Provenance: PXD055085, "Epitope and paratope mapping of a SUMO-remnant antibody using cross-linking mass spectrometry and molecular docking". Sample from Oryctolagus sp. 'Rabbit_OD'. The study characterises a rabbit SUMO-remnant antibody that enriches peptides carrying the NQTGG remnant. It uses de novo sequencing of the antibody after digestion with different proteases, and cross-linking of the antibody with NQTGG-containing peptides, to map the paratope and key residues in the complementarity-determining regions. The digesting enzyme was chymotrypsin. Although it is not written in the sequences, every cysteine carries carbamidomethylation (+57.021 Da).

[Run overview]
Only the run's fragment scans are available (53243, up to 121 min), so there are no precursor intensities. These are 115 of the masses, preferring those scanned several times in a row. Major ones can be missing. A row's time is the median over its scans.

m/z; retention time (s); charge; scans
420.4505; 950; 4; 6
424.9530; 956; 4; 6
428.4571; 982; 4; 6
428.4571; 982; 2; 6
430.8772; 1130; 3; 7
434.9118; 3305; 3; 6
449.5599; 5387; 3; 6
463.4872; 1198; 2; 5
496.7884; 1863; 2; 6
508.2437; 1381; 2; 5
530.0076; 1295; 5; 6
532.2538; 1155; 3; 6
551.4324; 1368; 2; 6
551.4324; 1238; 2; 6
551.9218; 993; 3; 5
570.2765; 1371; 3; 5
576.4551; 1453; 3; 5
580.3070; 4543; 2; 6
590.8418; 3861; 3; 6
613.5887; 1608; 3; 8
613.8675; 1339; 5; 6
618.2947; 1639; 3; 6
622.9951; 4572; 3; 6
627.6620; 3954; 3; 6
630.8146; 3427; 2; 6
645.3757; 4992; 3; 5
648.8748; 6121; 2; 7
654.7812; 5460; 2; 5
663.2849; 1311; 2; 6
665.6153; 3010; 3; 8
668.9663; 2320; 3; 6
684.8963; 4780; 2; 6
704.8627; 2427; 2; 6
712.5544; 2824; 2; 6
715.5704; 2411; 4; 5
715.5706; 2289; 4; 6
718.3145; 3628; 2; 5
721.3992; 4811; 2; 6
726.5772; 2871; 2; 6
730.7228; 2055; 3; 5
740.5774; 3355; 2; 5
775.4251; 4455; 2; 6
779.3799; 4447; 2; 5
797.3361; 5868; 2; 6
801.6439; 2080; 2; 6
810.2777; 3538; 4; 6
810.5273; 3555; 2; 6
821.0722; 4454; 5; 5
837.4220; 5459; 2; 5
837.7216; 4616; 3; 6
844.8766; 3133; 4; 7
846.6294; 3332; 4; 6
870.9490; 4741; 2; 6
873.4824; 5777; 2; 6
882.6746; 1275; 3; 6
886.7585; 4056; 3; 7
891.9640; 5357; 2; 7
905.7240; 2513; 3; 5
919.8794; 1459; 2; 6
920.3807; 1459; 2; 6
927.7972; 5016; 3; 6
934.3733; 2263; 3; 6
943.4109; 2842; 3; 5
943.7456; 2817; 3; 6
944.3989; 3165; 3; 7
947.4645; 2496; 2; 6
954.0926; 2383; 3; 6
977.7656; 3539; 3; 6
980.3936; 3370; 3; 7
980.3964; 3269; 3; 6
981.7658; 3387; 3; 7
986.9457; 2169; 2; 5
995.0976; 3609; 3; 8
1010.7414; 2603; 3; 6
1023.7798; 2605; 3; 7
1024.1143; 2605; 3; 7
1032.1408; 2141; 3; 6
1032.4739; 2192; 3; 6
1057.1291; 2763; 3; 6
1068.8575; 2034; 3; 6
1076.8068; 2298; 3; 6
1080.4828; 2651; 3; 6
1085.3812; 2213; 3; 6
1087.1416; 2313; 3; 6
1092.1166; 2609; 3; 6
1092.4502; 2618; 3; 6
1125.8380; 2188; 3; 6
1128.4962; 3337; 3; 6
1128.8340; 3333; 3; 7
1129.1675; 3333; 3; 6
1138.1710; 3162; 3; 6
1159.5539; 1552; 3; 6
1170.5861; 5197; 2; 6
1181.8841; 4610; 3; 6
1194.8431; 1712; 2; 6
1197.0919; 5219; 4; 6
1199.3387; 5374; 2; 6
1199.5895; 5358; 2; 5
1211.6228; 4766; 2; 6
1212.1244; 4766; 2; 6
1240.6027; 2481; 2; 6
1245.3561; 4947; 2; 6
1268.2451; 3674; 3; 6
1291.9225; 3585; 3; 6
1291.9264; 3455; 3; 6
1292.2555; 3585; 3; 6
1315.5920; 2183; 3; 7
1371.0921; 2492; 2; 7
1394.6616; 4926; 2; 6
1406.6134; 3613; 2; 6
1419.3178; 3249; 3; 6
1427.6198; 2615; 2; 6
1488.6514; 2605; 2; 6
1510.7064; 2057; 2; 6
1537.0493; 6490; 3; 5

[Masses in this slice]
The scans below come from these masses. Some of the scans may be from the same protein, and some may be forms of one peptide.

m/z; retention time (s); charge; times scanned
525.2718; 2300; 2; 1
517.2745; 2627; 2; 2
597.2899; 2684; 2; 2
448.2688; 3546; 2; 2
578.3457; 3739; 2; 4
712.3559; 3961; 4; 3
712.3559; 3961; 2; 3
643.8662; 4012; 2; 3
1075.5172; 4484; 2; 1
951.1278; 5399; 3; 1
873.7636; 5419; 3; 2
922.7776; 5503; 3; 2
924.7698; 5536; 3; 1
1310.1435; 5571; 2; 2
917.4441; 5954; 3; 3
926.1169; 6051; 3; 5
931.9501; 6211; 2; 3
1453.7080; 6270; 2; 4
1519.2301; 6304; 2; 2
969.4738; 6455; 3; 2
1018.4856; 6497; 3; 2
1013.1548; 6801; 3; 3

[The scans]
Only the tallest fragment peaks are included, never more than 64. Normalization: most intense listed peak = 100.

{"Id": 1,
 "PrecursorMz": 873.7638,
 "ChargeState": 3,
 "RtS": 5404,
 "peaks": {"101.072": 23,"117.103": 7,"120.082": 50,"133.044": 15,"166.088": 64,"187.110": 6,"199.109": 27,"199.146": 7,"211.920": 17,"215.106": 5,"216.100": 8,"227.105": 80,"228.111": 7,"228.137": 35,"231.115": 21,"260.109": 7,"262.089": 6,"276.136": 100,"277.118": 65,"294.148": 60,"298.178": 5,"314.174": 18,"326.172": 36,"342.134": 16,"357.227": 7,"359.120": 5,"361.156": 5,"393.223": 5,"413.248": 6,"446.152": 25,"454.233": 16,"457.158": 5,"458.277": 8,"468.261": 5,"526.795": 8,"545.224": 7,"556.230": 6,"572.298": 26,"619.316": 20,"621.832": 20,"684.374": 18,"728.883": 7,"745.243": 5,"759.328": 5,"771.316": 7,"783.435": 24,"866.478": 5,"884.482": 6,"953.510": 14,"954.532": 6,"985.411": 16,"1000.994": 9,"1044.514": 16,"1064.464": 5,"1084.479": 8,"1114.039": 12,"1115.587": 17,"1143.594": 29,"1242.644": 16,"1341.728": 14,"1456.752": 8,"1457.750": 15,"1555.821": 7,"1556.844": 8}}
Peak annotations:
* 166.088 = y1 +F
* 294.148 = y2 +Q
* 393.223 = y3 +V
* 619.316 = y5 +PE
* 1064.464 = y9
* 357.227 = b3 +ISR
* 458.277 = b4 +T
* 684.374 = b6 +PE
* 783.435 = b7 +V
* 884.482 = b8 +T
* 1044.514 = b9 +C
* 1143.594 = b10 +V
* 572.298 = b10 2+
* 1242.644 = b11 +V
* 621.832 = b11 2+
* 1341.728 = b12 +V
* 1456.752 = b13 +D
* 728.883 = b13 2+
* 1555.821 = b14 +V
* 1000.994 = b18 2+
* 1114.039 = b20 2+ +PE
* 276.136 = y2-H2O
* 277.118 = y2-NH3
* 866.478 = b8-H2O
* 187.110 = int VS
* 199.109 = int TP
* 199.146 = int VV
* 215.106 = int VD
* 216.100 = int SQ
* 227.105 = int PE
* 228.137 = int VQ
* 260.109 = int CV
* 262.089 = int TC
* 314.174 = int VVD
* 326.172 = int PEV
* 342.134 = int DPE
* 359.120 = int QDD
* 361.156 = int VTC
* 446.152 = int SQDD
* 454.233 = int PEVQ
* 457.158 = int DDPE
* 101.072 = imm Q
* 120.082 = imm F
* 133.044 = imm C(cam)
* 228.111 = int PE isotope
Proposed peptide: ISRTPEVTCVVVDVSQDDPEVQF
Match confidence: 99%
Source protein: Ig gamma chain C region (P01870, Oryctolagus cuniculus)

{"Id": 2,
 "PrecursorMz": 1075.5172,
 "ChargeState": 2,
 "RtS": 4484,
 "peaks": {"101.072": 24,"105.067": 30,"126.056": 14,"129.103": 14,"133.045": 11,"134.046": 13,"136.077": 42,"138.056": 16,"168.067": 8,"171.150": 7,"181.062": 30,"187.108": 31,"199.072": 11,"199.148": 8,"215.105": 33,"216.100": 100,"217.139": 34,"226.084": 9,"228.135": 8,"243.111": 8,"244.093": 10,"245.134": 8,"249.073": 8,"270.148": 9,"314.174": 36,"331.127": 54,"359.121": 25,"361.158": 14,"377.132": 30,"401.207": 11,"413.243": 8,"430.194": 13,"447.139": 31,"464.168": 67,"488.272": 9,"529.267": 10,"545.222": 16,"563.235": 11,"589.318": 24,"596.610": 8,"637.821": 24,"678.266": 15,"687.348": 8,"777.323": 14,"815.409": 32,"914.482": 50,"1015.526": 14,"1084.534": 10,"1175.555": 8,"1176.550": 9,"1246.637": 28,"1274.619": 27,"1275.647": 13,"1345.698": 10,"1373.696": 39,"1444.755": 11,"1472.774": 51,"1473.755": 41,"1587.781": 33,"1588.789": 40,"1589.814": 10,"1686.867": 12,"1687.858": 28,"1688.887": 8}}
Peak annotations:
* 134.046 = y1 +D
* 249.073 = y2 +D
* 377.132 = y3 +Q
* 464.168 = y4 +S
* 563.235 = y5 +V
* 678.266 = y6 +D
* 777.323 = y7 +V
* 245.134 = b2 +MI
* 488.272 = b4 +SR
* 589.318 = b5 +T
* 815.409 = b7 +PE
* 914.482 = b8 +V
* 1015.526 = b9 +T
* 1175.555 = b10 +C
* 1274.619 = b11 +V
* 637.821 = b11 2+
* 1373.696 = b12 +V
* 687.348 = b12 2+
* 1472.774 = b13 +V
* 1587.781 = b14 +D
* 1686.867 = b15 +V
* 359.121 = y3-H2O
* 447.139 = y4-NH3
* 545.222 = y5-H2O
* 217.139 = a2
* 1246.637 = a11
* 1345.698 = a12
* 187.108 = int VS
* 215.105 = int VD
* 216.100 = int SQ
* 244.093 = int QD
* 314.174 = int VVD
* 331.127 = int SQD
* 361.158 = int VTC
* 401.207 = int VDVS
* 413.243 = int VVVD
* 430.194 = int DVSQ
* 101.072 = imm Q
* 133.045 = imm C(cam)
* 1176.550 = b10 isotope
* 1588.789 = b14 isotope
Proposed peptide: MISRTPEVTCVVVDVSQDD
Match confidence: 99%
Source protein: Ig gamma chain C region (P01870, Oryctolagus cuniculus)

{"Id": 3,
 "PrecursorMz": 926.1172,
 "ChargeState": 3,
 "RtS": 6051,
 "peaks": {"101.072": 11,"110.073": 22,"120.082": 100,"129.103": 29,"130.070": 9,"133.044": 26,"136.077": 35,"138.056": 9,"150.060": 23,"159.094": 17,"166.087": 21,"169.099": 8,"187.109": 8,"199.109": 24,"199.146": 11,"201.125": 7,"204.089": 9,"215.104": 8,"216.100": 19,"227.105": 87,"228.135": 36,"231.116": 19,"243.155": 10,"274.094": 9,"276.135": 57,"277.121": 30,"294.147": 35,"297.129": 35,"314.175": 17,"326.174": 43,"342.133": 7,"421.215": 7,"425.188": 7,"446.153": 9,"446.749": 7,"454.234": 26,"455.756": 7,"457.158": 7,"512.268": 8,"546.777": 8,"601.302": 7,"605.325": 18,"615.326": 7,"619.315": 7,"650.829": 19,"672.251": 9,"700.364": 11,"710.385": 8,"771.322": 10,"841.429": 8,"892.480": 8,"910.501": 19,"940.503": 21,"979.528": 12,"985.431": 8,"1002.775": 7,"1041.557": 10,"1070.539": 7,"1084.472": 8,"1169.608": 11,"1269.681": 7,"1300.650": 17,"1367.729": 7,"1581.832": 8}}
Peak annotations:
* 166.087 = y1 +F
* 294.147 = y2 +Q
* 619.315 = y5 +PEV
* 615.326 = b5
* 841.429 = b7 +PE
* 421.215 = b7 2+
* 940.503 = b8 +V
* 1041.557 = b9 +T
* 1300.650 = b11 +CV
* 650.829 = b11 2+
* 700.364 = b12 2+ +V
* 276.135 = y2-H2O
* 277.121 = y2-NH3
* 601.302 = y5-H2O
* 512.268 = b9-H2O 2+
* 130.070 = a1
* 243.155 = a2
* 314.175 = int VVD
* 326.174 = int PEV
* 342.133 = int DPE
* 446.153 = int SQDD
* 454.234 = int PEVQ
* 457.158 = int DDPE
* 101.072 = imm Q
* 120.082 = imm F
* 133.044 = imm C(cam)
Proposed peptide: [Delta:H(2)C(2)]-MISRTPEVTCVVVDVSQDDPEVQF
Match confidence: 30%
Next best: something else (70%)
Source protein: Ig gamma chain C region (P01870, Oryctolagus cuniculus), if the peptide is right

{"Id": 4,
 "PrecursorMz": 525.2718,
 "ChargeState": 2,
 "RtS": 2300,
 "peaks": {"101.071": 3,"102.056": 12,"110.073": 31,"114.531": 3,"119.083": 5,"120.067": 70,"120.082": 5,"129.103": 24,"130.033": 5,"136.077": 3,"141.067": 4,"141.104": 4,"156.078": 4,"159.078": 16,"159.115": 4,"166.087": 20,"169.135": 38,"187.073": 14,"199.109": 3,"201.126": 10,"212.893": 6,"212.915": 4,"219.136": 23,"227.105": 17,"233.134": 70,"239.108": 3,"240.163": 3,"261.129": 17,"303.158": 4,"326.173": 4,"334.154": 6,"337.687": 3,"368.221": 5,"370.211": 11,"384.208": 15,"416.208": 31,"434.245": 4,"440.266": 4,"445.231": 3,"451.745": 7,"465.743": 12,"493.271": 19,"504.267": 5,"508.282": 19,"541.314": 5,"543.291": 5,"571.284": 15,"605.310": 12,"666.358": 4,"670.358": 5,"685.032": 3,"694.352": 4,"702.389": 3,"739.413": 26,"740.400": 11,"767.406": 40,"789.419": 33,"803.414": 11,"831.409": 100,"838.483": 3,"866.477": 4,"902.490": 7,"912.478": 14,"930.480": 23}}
Peak annotations:
* 120.067 = y1 +T
* 219.136 = y2 +V
* 445.231 = y4 +PE
* 702.389 = y6 +RT
* 789.419 = y7 +S
* 902.490 = y8 +I
* 261.129 = b2 +M[Oxidation]I
* 504.267 = b4 +SR
* 605.310 = b5 +T
* 303.158 = b5 2+
* 831.409 = b7 +PE
* 416.208 = b7 2+
* 930.480 = b8 +V
* 465.743 = b8 2+
* 102.056 = y1-H2O
* 201.126 = y2-H2O
* 440.266 = b4-CH4SO
* 541.314 = b5-CH4SO
* 767.406 = b7-CH4SO
* 866.477 = b8-CH4SO
* 912.478 = b8-H2O
* 233.134 = a2
* 803.414 = a7
* 493.271 = parent-CH4SO 2+
* 199.109 = int TP
* 227.105 = int PE
* 326.173 = int PEV
Proposed peptide: M[Oxidation]ISRTPEVT
Match confidence: 99%
Source protein: Ig gamma chain C region (P01870, Oryctolagus cuniculus)

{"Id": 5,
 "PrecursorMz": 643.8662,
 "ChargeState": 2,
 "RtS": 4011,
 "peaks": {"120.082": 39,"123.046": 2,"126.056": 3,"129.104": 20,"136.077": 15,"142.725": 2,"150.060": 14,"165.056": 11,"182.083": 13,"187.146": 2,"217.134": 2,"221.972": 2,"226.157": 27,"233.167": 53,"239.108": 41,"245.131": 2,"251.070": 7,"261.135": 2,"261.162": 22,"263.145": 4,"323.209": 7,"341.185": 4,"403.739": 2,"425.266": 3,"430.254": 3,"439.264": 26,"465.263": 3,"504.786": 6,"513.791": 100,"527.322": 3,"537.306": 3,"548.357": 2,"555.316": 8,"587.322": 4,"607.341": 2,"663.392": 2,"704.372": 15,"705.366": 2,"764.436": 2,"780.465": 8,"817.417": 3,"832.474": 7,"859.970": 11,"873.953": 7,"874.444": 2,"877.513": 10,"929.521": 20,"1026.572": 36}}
Peak annotations:
* 150.060 = y1 +M
* 263.145 = y2 +L
* 704.372 = y6
* 832.474 = y7 +K
* 929.521 = y8 +P
* 465.263 = y8 2+
* 1026.572 = y9 +P
* 513.791 = y9 2+
* 587.322 = y10 2+ +F
* 261.162 = b2 +IF
* 504.786 = y9-H2O 2+
* 663.392 = b6-NH3
* 233.167 = a2
* 217.134 = int FP-CO
* 226.157 = int PK
* 245.131 = int FP
* 323.209 = int PPK
* 341.185 = int PKD
* 548.357 = int PPKPK
* 555.316 = int PKDTL
* 120.082 = imm F
Proposed peptide: IFPPKPKDTLM
Match confidence: 99%
Source protein: Ig gamma chain C region (P01870, Oryctolagus cuniculus)

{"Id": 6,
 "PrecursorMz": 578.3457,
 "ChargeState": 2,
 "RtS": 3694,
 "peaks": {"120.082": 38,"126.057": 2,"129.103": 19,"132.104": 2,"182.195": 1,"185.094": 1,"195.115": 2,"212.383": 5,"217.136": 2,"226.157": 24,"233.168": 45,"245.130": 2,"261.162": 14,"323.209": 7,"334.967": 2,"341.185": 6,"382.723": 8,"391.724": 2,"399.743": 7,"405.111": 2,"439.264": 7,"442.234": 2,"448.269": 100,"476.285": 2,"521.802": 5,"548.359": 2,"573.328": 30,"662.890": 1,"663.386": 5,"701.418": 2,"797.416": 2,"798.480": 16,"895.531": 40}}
Relative to scan 5, the neutral mass is about 131.04 Da lighter. The peaks in common include scan 5's b2. Shifted by that mass, divided by the ion's charge: that scan's y2 to 132.104 (y1 here), y6 to 573.328 (y5 here), y7 to 701.418 (y6 here), y8 to 798.480 (y7 here), y8 2+ to 399.743 (y7 2+ here).
Peak annotations:
* 132.104 = y1 +L
* 573.328 = y5
* 701.418 = y6 +K
* 798.480 = y7 +P
* 399.743 = y7 2+
* 895.531 = y8 +P
* 448.269 = y8 2+
* 521.802 = y9 2+ +F
* 261.162 = b2 +IF
* 439.264 = y8-H2O 2+
* 663.386 = b6-NH3
* 233.168 = a2
* 195.115 = int PP
* 217.136 = int FP-CO
* 226.157 = int PK
* 245.130 = int FP
* 323.209 = int PPK
* 341.185 = int PKD
* 442.234 = int PKDT
* 548.359 = int PPKPK
* 120.082 = imm F
Proposed peptide: IFPPKPKDTL
Match confidence: 95%
Source protein: Ig gamma chain C region (P01870, Oryctolagus cuniculus)

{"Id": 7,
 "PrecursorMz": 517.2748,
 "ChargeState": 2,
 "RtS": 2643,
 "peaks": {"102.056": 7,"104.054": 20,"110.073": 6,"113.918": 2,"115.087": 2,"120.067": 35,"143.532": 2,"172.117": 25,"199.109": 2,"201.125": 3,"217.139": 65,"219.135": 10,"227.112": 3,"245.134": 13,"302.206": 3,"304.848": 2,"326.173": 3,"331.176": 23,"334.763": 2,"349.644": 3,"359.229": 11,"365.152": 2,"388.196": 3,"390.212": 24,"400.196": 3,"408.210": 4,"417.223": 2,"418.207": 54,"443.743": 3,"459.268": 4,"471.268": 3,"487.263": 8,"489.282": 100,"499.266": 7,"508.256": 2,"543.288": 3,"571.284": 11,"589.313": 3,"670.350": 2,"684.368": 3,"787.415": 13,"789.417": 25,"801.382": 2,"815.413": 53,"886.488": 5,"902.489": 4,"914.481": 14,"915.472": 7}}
Against scan 4, the neutral mass is about 15.99 Da lighter. Shared peaks include scan 4's y1, y2 and y7. Shifted by that mass, divided by the ion's charge: that scan's b2 to 245.134, b5 to 589.313, b7 to 815.413, b7 2+ to 408.210, b8 to 914.481.
Peak annotations:
* 120.067 = y1 +T
* 219.135 = y2 +V
* 789.417 = y7
* 245.134 = b2 +MI
* 589.313 = b5 +SRT
* 815.413 = b7 +PE
* 408.210 = b7 2+
* 914.481 = b8 +V
* 102.056 = y1-H2O
* 201.125 = y2-H2O
* 684.368 = y6-H2O
* 217.139 = a2
* 787.415 = a7
* 886.488 = a8
* 199.109 = int TP
* 326.173 = int PEV
* 104.054 = imm M
Proposed peptide: MISRTPEVT
Match confidence: 99%
Source protein: Ig gamma chain C region (P01870, Oryctolagus cuniculus)

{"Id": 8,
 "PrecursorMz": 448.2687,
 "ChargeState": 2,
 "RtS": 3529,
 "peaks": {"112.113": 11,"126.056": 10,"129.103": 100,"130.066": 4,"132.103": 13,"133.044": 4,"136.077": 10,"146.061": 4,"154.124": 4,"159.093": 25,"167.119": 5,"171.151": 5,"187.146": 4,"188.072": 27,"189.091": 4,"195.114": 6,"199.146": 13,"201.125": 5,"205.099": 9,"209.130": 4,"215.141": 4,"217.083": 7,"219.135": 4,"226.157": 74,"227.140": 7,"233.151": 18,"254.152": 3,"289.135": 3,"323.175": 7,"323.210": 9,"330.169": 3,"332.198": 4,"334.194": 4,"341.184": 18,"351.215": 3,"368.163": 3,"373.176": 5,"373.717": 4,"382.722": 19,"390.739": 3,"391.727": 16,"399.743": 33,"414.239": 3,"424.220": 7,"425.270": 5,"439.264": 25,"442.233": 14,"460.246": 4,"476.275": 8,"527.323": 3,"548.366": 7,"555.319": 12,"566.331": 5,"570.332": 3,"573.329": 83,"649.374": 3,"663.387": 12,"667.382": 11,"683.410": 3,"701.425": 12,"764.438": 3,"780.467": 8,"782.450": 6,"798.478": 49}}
Compared with scan 6, the neutral mass is about 260.15 Da lighter. Shared peaks include scan 6's y1, y5, y6, y7 and y7 2+.
Peak annotations:
* 132.103 = y1 +L
* 233.151 = y2 +T
* 476.275 = y4 +KD
* 573.329 = y5 +P
* 701.425 = y6 +K
* 351.215 = y6 2+
* 798.478 = y7 +P
* 399.743 = y7 2+
* 195.114 = b2 +PP
* 323.210 = b3 +K
* 663.387 = b6 +PKD
* 332.198 = b6 2+
* 764.438 = b7 +T
* 382.722 = b7 2+
* 215.141 = y2-H2O
* 330.169 = y3-H2O
* 555.319 = y5-H2O
* 683.410 = y6-H2O
* 780.467 = y7-H2O
* 390.739 = y7-H2O 2+
* 373.717 = b7-H2O 2+
* 167.119 = a2
* 439.264 = parent-H2O 2+
* 217.083 = int DT
* 226.157 = int PK
* 341.184 = int PKD
* 442.233 = int PKDT
* 566.331 = int PKPKD
* 667.382 = int PKPKDT
Proposed peptide: PPKPKDTL
Match confidence: 99%
Source protein: Ig gamma chain C region (P01870, Oryctolagus cuniculus)

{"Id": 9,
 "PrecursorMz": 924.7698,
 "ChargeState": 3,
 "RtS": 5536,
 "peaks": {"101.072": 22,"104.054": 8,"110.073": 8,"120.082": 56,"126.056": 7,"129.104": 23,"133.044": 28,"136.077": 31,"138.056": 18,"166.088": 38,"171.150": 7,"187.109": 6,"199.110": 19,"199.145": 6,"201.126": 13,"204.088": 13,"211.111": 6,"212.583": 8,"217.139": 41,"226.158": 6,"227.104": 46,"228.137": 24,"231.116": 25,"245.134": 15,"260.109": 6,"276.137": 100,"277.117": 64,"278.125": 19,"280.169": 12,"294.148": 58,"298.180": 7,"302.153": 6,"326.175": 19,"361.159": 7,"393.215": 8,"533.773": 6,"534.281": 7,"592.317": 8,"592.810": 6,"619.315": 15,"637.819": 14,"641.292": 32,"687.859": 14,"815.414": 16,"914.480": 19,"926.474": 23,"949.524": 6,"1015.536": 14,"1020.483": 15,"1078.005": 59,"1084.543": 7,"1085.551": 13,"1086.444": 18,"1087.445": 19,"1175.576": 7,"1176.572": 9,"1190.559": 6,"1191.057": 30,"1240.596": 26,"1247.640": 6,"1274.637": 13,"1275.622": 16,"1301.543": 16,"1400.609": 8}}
Peak annotations:
* 166.088 = y1 +F
* 294.148 = y2 +Q
* 393.215 = y3 +V
* 619.315 = y5 +PE
* 1086.444 = y9
* 245.134 = b2 +MI
* 815.414 = b7
* 914.480 = b8 +V
* 1015.536 = b9 +T
* 1175.576 = b10 +C
* 1274.637 = b11 +V
* 637.819 = b11 2+
* 1190.559 = b21 2+
* 276.137 = y2-H2O
* 277.117 = y2-NH3
* 217.139 = a2
* 326.175 = int PEV
* 361.159 = int VTC
* 101.072 = imm Q
* 104.054 = imm M
* 120.082 = imm F
* 133.044 = imm C(cam)
* 1087.445 = y9 isotope
* 1176.572 = b10 isotope
Proposed peptide: MISRTPEVTCVVVDVSQDDPEVQF + a sodium ion in place of a proton (+21.982 Da) (site open)
Match confidence: 40%
Next best: something else (60%)
Source protein: Ig gamma chain C region (P01870, Oryctolagus cuniculus), if the peptide is right

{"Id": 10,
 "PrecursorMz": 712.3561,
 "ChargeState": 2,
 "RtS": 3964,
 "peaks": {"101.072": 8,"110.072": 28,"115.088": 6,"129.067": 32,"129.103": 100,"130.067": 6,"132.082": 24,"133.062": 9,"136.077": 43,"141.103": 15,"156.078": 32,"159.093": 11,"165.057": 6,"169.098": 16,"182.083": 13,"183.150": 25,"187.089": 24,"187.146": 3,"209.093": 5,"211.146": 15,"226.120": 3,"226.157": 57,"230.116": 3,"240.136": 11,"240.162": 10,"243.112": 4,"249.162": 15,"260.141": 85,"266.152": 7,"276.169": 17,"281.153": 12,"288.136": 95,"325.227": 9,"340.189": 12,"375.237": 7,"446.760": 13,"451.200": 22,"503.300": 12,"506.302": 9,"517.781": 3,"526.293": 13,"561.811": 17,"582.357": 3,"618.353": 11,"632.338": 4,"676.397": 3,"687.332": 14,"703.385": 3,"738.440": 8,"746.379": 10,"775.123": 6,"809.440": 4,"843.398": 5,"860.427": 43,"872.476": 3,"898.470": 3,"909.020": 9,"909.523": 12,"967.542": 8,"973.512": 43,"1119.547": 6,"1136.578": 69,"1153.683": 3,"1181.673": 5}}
Peak annotations:
* 276.169 = y2 +RT
* 375.237 = y3 +V
* 503.300 = y4 +Q
* 632.338 = y5 +E
* 746.379 = y6 +N
* 860.427 = y7 +N
* 973.512 = y8 +I
* 1136.578 = y9 +Y
* 288.136 = b2 +TW
* 451.200 = b3 +Y
* 843.398 = y7-NH3
* 1119.547 = y9-NH3
* 260.141 = a2
* 101.072 = imm Q
* 136.077 = imm Y
* 159.093 = imm W
Proposed peptide: TWYINNEQVRT
Match confidence: 99%
Source protein: Ig gamma chain C region (P01870, Oryctolagus cuniculus)

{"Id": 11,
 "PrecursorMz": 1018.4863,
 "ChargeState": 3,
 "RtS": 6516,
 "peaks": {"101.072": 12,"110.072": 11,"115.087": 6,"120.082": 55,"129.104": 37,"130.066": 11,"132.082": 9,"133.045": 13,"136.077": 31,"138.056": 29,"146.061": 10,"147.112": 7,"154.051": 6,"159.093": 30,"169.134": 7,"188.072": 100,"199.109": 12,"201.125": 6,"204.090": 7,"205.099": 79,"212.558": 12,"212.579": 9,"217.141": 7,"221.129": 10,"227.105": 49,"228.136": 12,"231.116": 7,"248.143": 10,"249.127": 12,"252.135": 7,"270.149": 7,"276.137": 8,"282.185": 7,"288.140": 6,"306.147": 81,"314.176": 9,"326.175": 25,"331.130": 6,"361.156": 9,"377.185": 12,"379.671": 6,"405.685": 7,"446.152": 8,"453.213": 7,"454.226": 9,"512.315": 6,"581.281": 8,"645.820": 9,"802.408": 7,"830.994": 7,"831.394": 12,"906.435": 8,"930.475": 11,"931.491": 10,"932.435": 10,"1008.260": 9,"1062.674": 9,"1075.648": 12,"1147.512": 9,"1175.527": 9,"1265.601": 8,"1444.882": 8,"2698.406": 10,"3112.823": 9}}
Peak annotations:
* 205.099 = y1 +W
* 306.147 = y2 +T
* 453.213 = y3 +F
* 581.281 = y4 +Q
* 906.435 = y7 +PEV
* 831.394 = b7
* 930.475 = b8 +V
* 645.820 = b11 2+ +TCV
* 802.408 = b14 2+ +VVD
* 288.140 = y2-H2O
* 314.176 = int VVD
* 326.175 = int PEV
* 331.130 = int SQD
* 361.156 = int VTC
* 377.185 = int QFT
* 446.152 = int SQDD
* 101.072 = imm Q
* 120.082 = imm F
* 133.045 = imm C(cam)
* 159.093 = imm W
Proposed peptide: M[Oxidation]ISRTPEVTCVVVDVSQDDPEVQFTW
Match confidence: 90%
Source protein: Ig gamma chain C region (P01870, Oryctolagus cuniculus)

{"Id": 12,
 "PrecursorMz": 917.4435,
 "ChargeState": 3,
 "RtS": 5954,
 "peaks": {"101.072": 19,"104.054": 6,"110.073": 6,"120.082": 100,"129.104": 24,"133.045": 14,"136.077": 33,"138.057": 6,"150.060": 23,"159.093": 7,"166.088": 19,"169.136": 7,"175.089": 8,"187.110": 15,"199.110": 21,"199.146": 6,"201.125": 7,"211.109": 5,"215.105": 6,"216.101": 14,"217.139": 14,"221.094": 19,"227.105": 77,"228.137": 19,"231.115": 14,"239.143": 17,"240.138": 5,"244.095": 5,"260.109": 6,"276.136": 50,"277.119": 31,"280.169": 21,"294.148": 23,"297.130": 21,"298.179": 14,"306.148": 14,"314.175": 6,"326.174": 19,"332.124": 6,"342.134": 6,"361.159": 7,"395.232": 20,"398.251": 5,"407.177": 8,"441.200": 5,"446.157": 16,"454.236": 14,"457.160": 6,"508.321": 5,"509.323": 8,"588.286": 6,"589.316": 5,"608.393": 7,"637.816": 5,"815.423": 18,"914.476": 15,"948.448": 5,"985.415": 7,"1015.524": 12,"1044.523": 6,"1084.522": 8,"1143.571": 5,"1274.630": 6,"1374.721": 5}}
Against scan 1, this peptide measures about 131.04 Da heavier. The peaks in common include that scan's y1 and y2. Shifted by that mass: that scan's b4 to 589.316 (b5 here), b6 to 815.423 (b7 here), b7 to 914.476 (b8 here), b8 to 1015.524 (b9 here), b10 to 1274.630 (b11 here).
Peak annotations:
* 166.088 = y1 +F
* 294.148 = y2 +Q
* 589.316 = b5
* 815.423 = b7 +PE
* 914.476 = b8 +V
* 1015.524 = b9 +T
* 588.286 = b10 2+ +C
* 1274.630 = b11 +V
* 637.816 = b11 2+
* 276.136 = y2-H2O
* 277.119 = y2-NH3
* 217.139 = a2
* 314.175 = int VVD
* 326.174 = int PEV
* 342.134 = int DPE
* 441.200 = int DPEV
* 446.157 = int SQDD
* 457.160 = int DDPE
* 101.072 = imm Q
* 104.054 = imm M
* 120.082 = imm F
* 133.045 = imm C(cam)
Proposed peptide: MISRTPEVTCVVVDVSQDDPEVQF
Match confidence: 90%
Source protein: Ig gamma chain C region (P01870, Oryctolagus cuniculus)

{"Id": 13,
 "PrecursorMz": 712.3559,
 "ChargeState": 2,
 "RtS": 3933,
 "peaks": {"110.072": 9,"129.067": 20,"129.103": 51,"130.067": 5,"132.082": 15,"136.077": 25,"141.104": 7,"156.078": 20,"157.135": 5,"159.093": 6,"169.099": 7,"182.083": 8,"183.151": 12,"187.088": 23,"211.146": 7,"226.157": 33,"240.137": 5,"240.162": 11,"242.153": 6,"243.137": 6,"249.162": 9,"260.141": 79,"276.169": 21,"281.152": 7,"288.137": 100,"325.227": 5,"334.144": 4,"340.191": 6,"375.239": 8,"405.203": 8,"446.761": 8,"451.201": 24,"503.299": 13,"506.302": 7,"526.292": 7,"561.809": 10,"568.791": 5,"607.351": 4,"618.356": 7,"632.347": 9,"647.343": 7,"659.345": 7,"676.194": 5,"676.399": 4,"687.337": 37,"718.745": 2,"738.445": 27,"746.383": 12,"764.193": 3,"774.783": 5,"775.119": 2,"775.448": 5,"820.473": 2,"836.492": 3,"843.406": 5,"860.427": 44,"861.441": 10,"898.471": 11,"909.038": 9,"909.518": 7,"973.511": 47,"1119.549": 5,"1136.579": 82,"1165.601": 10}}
The same precursor as scan 10. Recurring here: scan 10's y2, y3, y4, y5, y6, y7, y8 and y9.
Peak annotations:
* 276.169 = y2 +RT
* 375.239 = y3 +V
* 503.299 = y4 +Q
* 632.347 = y5 +E
* 746.383 = y6 +N
* 860.427 = y7 +N
* 973.511 = y8 +I
* 1136.579 = y9 +Y
* 568.791 = y9 2+
* 288.137 = b2 +TW
* 451.201 = b3 +Y
* 843.406 = y7-NH3
* 1119.549 = y9-NH3
* 260.141 = a2
* 136.077 = imm Y
* 159.093 = imm W
Proposed peptide: TWYINNEQVRT
Match confidence: 99%
Source protein: Ig gamma chain C region (P01870, Oryctolagus cuniculus)

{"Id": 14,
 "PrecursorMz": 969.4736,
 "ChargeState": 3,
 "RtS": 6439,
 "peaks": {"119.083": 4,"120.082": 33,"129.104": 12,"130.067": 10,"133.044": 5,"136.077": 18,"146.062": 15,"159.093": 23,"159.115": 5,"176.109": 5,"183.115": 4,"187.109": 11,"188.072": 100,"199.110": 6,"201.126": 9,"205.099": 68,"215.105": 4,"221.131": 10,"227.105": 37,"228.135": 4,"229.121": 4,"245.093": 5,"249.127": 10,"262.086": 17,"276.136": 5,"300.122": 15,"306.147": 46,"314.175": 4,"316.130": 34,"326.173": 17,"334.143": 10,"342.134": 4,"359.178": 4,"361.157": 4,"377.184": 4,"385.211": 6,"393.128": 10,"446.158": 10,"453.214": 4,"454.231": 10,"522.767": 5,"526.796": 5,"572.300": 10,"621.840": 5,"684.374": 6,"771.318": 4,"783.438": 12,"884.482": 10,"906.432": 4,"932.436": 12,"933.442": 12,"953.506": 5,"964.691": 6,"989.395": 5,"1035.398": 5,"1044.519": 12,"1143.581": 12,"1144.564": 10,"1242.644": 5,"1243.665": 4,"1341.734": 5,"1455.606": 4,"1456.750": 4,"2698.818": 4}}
Compared with scan 1, the neutral mass is about 287.13 Da heavier. The peaks in common include scan 1's b8, b9, b10, b10 2+, b11, b11 2+, b12 and b13. Moved by the same mass: that scan's y1 to 453.214 (y3 here), y5 to 906.432 (y7 here).
Peak annotations:
* 205.099 = y1 +W
* 306.147 = y2 +T
* 453.214 = y3 +F
* 906.432 = y7
* 201.126 = b2 +IS
* 684.374 = b6
* 783.438 = b7 +V
* 884.482 = b8 +T
* 1044.519 = b9 +C
* 522.767 = b9 2+
* 1143.581 = b10 +V
* 572.300 = b10 2+
* 1242.644 = b11 +V
* 621.840 = b11 2+
* 1341.734 = b12 +V
* 1456.750 = b13 +D
* 183.115 = b2-H2O
* 221.131 = b4-NH3 2+
* 314.175 = int VVD
* 326.173 = int PEV
* 342.134 = int DPE
* 359.178 = int CVV
* 361.157 = int VTC
* 377.184 = int QFT
* 454.231 = int PEVQ
* 120.082 = imm F
* 133.044 = imm C(cam)
* 159.093 = imm W
Proposed peptide: ISRTPEVTCVVVDVSQDDPEVQFTW
Match confidence: 99%
Source protein: Ig gamma chain C region (P01870, Oryctolagus cuniculus)

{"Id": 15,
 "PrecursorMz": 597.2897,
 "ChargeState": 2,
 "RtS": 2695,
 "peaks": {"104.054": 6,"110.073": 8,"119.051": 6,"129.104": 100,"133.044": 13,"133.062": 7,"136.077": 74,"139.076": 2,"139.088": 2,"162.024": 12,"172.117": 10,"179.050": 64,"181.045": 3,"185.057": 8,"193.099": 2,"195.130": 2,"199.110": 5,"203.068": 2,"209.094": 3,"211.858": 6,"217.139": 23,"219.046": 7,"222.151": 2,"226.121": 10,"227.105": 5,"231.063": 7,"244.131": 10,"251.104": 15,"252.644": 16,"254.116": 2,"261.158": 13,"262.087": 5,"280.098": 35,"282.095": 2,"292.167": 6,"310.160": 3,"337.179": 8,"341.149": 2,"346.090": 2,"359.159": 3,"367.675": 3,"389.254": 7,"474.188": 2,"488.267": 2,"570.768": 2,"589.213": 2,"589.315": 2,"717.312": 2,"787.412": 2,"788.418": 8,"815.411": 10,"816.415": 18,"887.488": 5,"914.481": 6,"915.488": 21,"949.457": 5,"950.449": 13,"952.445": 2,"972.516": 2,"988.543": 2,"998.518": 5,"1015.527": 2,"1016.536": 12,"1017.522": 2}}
Against scan 7, the neutral mass is about 160.03 Da heavier. The peaks in common include scan 7's b5, b7 and b8. Moved by the same mass: that scan's y1 to 280.098 (y2 here).
Peak annotations:
* 179.050 = y1 +C
* 280.098 = y2 +T
* 488.267 = b4
* 589.315 = b5 +T
* 815.411 = b7 +PE
* 914.481 = b8 +V
* 1015.527 = b9 +T
* 262.087 = y2-H2O
* 217.139 = a2
* 787.412 = a7
* 104.054 = imm M
* 133.044 = imm C(cam)
Proposed peptide: MISRTPEVTC
Match confidence: 99%
Source protein: Ig gamma chain C region (P01870, Oryctolagus cuniculus)

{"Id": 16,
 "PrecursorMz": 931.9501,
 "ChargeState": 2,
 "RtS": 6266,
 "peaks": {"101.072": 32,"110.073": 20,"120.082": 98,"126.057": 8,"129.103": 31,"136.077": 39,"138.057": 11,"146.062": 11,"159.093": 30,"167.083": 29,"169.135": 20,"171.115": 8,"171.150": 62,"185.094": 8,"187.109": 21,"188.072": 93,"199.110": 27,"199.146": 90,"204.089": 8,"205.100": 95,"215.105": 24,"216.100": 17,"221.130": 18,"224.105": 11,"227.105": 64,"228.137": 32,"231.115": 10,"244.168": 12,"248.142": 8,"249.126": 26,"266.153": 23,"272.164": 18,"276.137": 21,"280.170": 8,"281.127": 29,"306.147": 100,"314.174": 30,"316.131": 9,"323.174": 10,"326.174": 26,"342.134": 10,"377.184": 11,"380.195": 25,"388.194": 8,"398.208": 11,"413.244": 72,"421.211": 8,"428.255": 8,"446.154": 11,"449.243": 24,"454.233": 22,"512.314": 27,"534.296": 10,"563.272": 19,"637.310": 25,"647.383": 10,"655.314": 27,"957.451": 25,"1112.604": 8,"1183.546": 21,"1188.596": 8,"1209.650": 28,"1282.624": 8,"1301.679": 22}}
Against scan 14, the neutral mass is about 1043.51 Da lighter. Shared peaks include that scan's y1 and y2. Shifted by that mass: scan 14's b13 to 413.244 (b4 here).
Peak annotations:
* 205.100 = y1 +W
* 306.147 = y2 +T
* 199.146 = b2 +VV
* 413.244 = b4 +VD
* 512.314 = b5 +V
* 957.451 = b9
* 1183.546 = b11 +PE
* 1282.624 = b12 +V
* 563.272 = y4-H2O
* 171.150 = a2
* 314.174 = int VVD
* 326.174 = int PEV
* 342.134 = int DPE
* 377.184 = int QFT
* 446.154 = int SQDD
* 454.233 = int PEVQ
* 101.072 = imm Q
* 120.082 = imm F
* 159.093 = imm W
Proposed peptide: VVVDVSQDDPEVQFTW
Match confidence: 99%
Source protein: Ig gamma chain C region (P01870, Oryctolagus cuniculus)

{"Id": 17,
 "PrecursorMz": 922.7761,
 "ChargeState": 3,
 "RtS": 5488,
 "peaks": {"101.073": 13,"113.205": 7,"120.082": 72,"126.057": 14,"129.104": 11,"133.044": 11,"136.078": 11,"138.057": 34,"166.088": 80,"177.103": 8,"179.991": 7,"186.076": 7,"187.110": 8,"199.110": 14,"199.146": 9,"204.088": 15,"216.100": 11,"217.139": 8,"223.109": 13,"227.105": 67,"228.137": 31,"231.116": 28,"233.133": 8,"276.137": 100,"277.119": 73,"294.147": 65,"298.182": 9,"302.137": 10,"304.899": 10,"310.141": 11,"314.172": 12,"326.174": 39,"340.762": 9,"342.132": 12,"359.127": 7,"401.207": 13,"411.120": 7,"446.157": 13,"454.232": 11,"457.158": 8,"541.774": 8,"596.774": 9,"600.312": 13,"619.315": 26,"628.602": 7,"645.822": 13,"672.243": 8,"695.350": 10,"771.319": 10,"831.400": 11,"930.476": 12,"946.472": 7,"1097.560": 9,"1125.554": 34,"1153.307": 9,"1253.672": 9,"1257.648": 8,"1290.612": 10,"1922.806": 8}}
Relative to scan 12, the neutral mass is about 16.00 Da heavier. Recurring here: scan 12's y1 and y2. Moved by the same mass, divided by the ion's charge: scan 12's b8 to 930.476, b11 to 1290.612, b11 2+ to 645.822.
Peak annotations:
* 166.088 = y1 +F
* 294.147 = y2 +Q
* 619.315 = y5 +PEV
* 831.400 = b7
* 930.476 = b8 +V
* 1290.612 = b11 +TCV
* 645.822 = b11 2+
* 695.350 = b12 2+ +V
* 276.137 = y2-H2O
* 277.119 = y2-NH3
* 233.133 = a2
* 302.137 = int DVS
* 314.172 = int VVD
* 326.174 = int PEV
* 342.132 = int DPE
* 401.207 = int VDVS
* 446.157 = int SQDD
* 454.232 = int PEVQ
* 457.158 = int DDPE
* 101.073 = imm Q
* 120.082 = imm F
* 133.044 = imm C(cam)
Proposed peptide: M[Oxidation]ISRTPEVTCVVVDVSQDDPEVQF
Match confidence: 90%
Source protein: Ig gamma chain C region (P01870, Oryctolagus cuniculus)

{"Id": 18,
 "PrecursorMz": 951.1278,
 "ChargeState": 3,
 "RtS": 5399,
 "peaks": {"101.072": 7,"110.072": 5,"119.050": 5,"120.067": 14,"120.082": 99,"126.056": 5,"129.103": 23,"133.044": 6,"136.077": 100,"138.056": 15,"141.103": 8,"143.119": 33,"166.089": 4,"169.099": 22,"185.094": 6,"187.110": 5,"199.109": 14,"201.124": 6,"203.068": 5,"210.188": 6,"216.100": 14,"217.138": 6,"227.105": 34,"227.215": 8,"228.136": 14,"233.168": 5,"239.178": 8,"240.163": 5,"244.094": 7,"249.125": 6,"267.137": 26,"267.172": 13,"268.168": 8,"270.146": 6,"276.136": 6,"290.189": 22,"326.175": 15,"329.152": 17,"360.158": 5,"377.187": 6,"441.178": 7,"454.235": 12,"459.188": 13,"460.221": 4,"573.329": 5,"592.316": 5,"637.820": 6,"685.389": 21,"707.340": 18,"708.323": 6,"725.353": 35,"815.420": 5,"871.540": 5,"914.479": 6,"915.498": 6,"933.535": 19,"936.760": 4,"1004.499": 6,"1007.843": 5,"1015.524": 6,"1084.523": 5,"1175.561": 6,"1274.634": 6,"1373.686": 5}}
Relative to scan 12, this peptide measures about 101.05 Da heavier. Shared peaks include that scan's b7, b8, b9, b11 and b11 2+. Shifted by that mass: scan 12's y1 to 267.137 (y2 here).
Peak annotations:
* 120.067 = y1 +T
* 267.137 = y2 +F
* 815.420 = b7
* 914.479 = b8 +V
* 1015.524 = b9 +T
* 1175.561 = b10 +C
* 1274.634 = b11 +V
* 637.820 = b11 2+
* 1373.686 = b12 +V
* 249.125 = y2-H2O
* 377.187 = y3-H2O
* 217.138 = a2
* 326.175 = int PEV
* 454.235 = int PEVQ
* 101.072 = imm Q
* 120.082 = imm F
* 133.044 = imm C(cam)
Proposed peptide: MISRTPEVTCVVVDVSQDDPEVQFT
Match confidence: 90%
Source protein: Ig gamma chain C region (P01870, Oryctolagus cuniculus)

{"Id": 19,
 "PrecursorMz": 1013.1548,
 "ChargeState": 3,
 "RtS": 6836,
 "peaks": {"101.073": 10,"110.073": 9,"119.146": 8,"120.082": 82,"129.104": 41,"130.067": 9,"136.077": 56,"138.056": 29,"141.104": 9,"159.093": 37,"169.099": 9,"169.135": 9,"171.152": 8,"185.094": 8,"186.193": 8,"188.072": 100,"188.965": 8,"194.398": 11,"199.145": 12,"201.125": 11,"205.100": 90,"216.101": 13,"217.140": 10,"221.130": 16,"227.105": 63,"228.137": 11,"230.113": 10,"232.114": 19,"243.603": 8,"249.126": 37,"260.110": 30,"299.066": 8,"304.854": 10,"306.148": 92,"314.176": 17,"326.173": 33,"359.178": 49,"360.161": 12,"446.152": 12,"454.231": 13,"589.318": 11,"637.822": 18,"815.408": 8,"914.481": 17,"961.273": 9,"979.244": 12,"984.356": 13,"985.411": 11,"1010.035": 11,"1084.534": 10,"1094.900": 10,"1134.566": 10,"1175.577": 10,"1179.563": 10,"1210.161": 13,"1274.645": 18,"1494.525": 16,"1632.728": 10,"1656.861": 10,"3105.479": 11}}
Relative to scan 11, this peptide measures about 15.99 Da lighter. The peaks in common include that scan's y1 and y2. Moved by the same mass, divided by the ion's charge: that scan's b7 to 815.408, b8 to 914.481, b11 2+ to 637.822.
Peak annotations:
* 205.100 = y1 +W
* 306.148 = y2 +T
* 589.318 = b5
* 815.408 = b7 +PE
* 914.481 = b8 +V
* 1175.577 = b10 +TC
* 1274.645 = b11 +V
* 637.822 = b11 2+
* 1179.563 = b21 2+
* 217.140 = a2
* 314.176 = int VVD
* 326.173 = int PEV
* 359.178 = int CVV
* 454.231 = int PEVQ
* 101.073 = imm Q
* 120.082 = imm F
* 159.093 = imm W
Proposed peptide: MISRTPEVTCVVVDVSQDDPEVQFTW
Match confidence: 90%
Source protein: Ig gamma chain C region (P01870, Oryctolagus cuniculus)

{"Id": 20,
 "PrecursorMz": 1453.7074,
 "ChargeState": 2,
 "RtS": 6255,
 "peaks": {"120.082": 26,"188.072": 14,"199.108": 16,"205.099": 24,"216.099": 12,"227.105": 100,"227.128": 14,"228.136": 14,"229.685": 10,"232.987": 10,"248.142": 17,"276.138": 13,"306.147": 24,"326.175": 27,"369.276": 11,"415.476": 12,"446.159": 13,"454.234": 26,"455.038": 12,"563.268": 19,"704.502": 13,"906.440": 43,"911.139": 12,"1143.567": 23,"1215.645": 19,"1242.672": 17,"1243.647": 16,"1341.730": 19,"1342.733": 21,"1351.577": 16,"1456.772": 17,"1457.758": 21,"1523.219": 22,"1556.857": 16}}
The same neutral mass as scan 14, in a different charge state, but 3 min earlier. Recurring here: that scan's b10, b12, b13, y1, y2 and y7.
Peak annotations:
* 205.099 = y1 +W
* 306.147 = y2 +T
* 906.440 = y7
* 1351.577 = y11
* 1143.567 = b10
* 1242.672 = b11 +V
* 1341.730 = b12 +V
* 1456.772 = b13 +D
* 563.268 = y4-H2O
* 326.175 = int PEV
* 454.234 = int PEVQ
* 120.082 = imm F
* 1342.733 = b12 isotope
Proposed peptide: ISRTPEVTCVVVDVSQDDPEVQFTW
Match confidence: 90%
Source protein: Ig gamma chain C region (P01870, Oryctolagus cuniculus)

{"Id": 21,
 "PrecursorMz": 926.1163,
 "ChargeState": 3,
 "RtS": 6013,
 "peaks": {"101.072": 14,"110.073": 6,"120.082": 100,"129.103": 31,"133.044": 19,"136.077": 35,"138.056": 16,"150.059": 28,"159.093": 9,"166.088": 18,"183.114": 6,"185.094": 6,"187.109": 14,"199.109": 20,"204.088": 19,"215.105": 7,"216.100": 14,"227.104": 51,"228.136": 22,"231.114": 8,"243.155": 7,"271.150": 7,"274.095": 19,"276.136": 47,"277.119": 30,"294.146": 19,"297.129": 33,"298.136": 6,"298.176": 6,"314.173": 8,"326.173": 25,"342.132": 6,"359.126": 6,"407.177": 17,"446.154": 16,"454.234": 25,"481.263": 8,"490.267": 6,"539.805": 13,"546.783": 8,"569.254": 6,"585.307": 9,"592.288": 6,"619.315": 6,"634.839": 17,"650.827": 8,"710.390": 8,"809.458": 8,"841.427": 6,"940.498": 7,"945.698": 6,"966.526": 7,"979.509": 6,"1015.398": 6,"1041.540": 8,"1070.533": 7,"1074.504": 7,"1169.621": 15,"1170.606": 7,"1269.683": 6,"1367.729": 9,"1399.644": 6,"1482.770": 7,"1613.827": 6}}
Peak annotations:
* 166.088 = y1 +F
* 294.146 = y2 +Q
* 619.315 = y5 +PEV
* 271.150 = b2 +[Delta:H(2)C(2)]-MI
* 841.427 = b7
* 940.498 = b8 +V
* 1041.540 = b9 +T
* 650.827 = b11 2+ +CV
* 1613.827 = b14 +VVD
* 276.136 = y2-H2O
* 277.119 = y2-NH3
* 592.288 = b10-H2O 2+
* 243.155 = a2
* 314.173 = int VVD
* 326.173 = int PEV
* 342.132 = int DPE
* 446.154 = int SQDD
* 454.234 = int PEVQ
* 101.072 = imm Q
* 120.082 = imm F
* 133.044 = imm C(cam)
Proposed peptide: [Delta:H(2)C(2)]-MISRTPEVTCVVVDVSQDDPEVQF
Match confidence: 35%
Next best: something else (65%)
Source protein: Ig gamma chain C region (P01870, Oryctolagus cuniculus), if the peptide is right

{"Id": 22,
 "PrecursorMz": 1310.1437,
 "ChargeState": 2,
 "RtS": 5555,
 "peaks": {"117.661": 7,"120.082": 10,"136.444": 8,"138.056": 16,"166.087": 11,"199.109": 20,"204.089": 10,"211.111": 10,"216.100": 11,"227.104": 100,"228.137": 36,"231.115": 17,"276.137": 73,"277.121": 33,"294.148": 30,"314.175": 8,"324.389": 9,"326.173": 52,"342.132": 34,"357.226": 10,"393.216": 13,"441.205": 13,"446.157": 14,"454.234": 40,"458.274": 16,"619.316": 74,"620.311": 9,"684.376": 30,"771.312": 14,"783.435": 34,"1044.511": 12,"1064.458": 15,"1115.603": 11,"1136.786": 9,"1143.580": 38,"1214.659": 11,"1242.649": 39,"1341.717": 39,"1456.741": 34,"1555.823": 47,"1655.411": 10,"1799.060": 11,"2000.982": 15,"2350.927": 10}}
Same neutral mass as scan 1, at another charge, but 3 min later. The peaks in common include that scan's b12, b13, b14, y1, y2, y3, y5 and y9.
Peak annotations:
* 166.087 = y1 +F
* 294.148 = y2 +Q
* 393.216 = y3 +V
* 619.316 = y5 +PE
* 1064.458 = y9
* 357.226 = b3 +ISR
* 458.274 = b4 +T
* 684.376 = b6 +PE
* 783.435 = b7 +V
* 1044.511 = b9 +TC
* 1143.580 = b10 +V
* 1242.649 = b11 +V
* 1341.717 = b12 +V
* 1456.741 = b13 +D
* 1555.823 = b14 +V
* 2000.982 = b18
* 276.137 = y2-H2O
* 277.121 = y2-NH3
* 1214.659 = a11
* 199.109 = int TP
* 216.100 = int SQ
* 227.104 = int PE
* 228.137 = int VQ
* 314.175 = int VVD
* 326.173 = int PEV
* 342.132 = int DPE
* 446.157 = int SQDD
* 454.234 = int PEVQ
* 120.082 = imm F
Proposed peptide: ISRTPEVTCVVVDVSQDDPEVQF
Match confidence: 99%
Source protein: Ig gamma chain C region (P01870, Oryctolagus cuniculus)

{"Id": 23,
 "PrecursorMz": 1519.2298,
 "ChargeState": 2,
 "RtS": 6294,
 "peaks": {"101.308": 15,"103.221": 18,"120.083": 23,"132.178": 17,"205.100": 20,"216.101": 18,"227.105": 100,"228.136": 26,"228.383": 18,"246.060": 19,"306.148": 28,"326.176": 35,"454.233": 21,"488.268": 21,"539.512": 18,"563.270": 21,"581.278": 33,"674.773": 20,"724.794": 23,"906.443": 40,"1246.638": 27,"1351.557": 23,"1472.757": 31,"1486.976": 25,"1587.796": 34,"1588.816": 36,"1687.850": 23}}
Relative to scan 11, this peptide measures about 15.99 Da lighter. The peaks in common include that scan's y1, y2, y4 and y7.
Peak annotations:
* 205.100 = y1 +W
* 306.148 = y2 +T
* 581.278 = y4 +QF
* 906.443 = y7 +PEV
* 1351.557 = y11
* 488.268 = b4
* 1472.757 = b13
* 1587.796 = b14 +D
* 563.270 = y4-H2O
* 454.233 = int PEVQ
* 120.083 = imm F
Proposed peptide: MISRTPEVTCVVVDVSQDDPEVQFTW
Match confidence: 90%
Source protein: Ig gamma chain C region (P01870, Oryctolagus cuniculus)

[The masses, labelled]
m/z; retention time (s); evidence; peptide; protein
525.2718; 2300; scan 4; M[Oxidation]ISRTPEVT; Ig gamma chain C region (P01870)
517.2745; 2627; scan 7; MISRTPEVT; Ig gamma chain C region (P01870)
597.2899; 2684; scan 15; MISRTPEVTC; Ig gamma chain C region (P01870)
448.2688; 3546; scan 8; PPKPKDTL; Ig gamma chain C region (P01870)
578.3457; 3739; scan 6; IFPPKPKDTL; Ig gamma chain C region (P01870)
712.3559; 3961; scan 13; TWYINNEQVRT; Ig gamma chain C region (P01870)
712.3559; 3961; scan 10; TWYINNEQVRT; Ig gamma chain C region (P01870)
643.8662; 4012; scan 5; IFPPKPKDTLM; Ig gamma chain C region (P01870)
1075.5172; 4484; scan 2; MISRTPEVTCVVVDVSQDD; Ig gamma chain C region (P01870)
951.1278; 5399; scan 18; MISRTPEVTCVVVDVSQDDPEVQFT; Ig gamma chain C region (P01870)
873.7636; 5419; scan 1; ISRTPEVTCVVVDVSQDDPEVQF; Ig gamma chain C region (P01870)
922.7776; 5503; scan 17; M[Oxidation]ISRTPEVTCVVVDVSQDDPEVQF; Ig gamma chain C region (P01870)
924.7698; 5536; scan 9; MISRTPEVTCVVVDVSQDDPEVQF + a sodium ion in place of a proton (+21.982 Da) (site open) (only a guess); Ig gamma chain C region (P01870), if the peptide is right
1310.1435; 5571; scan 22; ISRTPEVTCVVVDVSQDDPEVQF; Ig gamma chain C region (P01870)
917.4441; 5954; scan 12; MISRTPEVTCVVVDVSQDDPEVQF; Ig gamma chain C region (P01870)
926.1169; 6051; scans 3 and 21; [Delta:H(2)C(2)]-MISRTPEVTCVVVDVSQDDPEVQF (only a guess); Ig gamma chain C region (P01870), if the peptide is right
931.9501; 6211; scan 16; VVVDVSQDDPEVQFTW; Ig gamma chain C region (P01870)
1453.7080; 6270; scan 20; ISRTPEVTCVVVDVSQDDPEVQFTW; Ig gamma chain C region (P01870)
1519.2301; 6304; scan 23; MISRTPEVTCVVVDVSQDDPEVQFTW; Ig gamma chain C region (P01870)
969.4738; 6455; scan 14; ISRTPEVTCVVVDVSQDDPEVQFTW; Ig gamma chain C region (P01870)
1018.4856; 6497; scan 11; M[Oxidation]ISRTPEVTCVVVDVSQDDPEVQFTW; Ig gamma chain C region (P01870)
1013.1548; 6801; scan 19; MISRTPEVTCVVVDVSQDDPEVQFTW; Ig gamma chain C region (P01870)

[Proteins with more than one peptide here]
- Scans 1, 2, 4, 5, 6, 7, 8, 10, 11, 12, 13, 14, 15, 16, 17, 18, 19, 20, 22 and 23: 13 peptides of Ig gamma chain C region (P01870, Oryctolagus cuniculus). These scans cover residues 118-162 of its 323 residues. Scans 3, 9 and 21 may belong here too.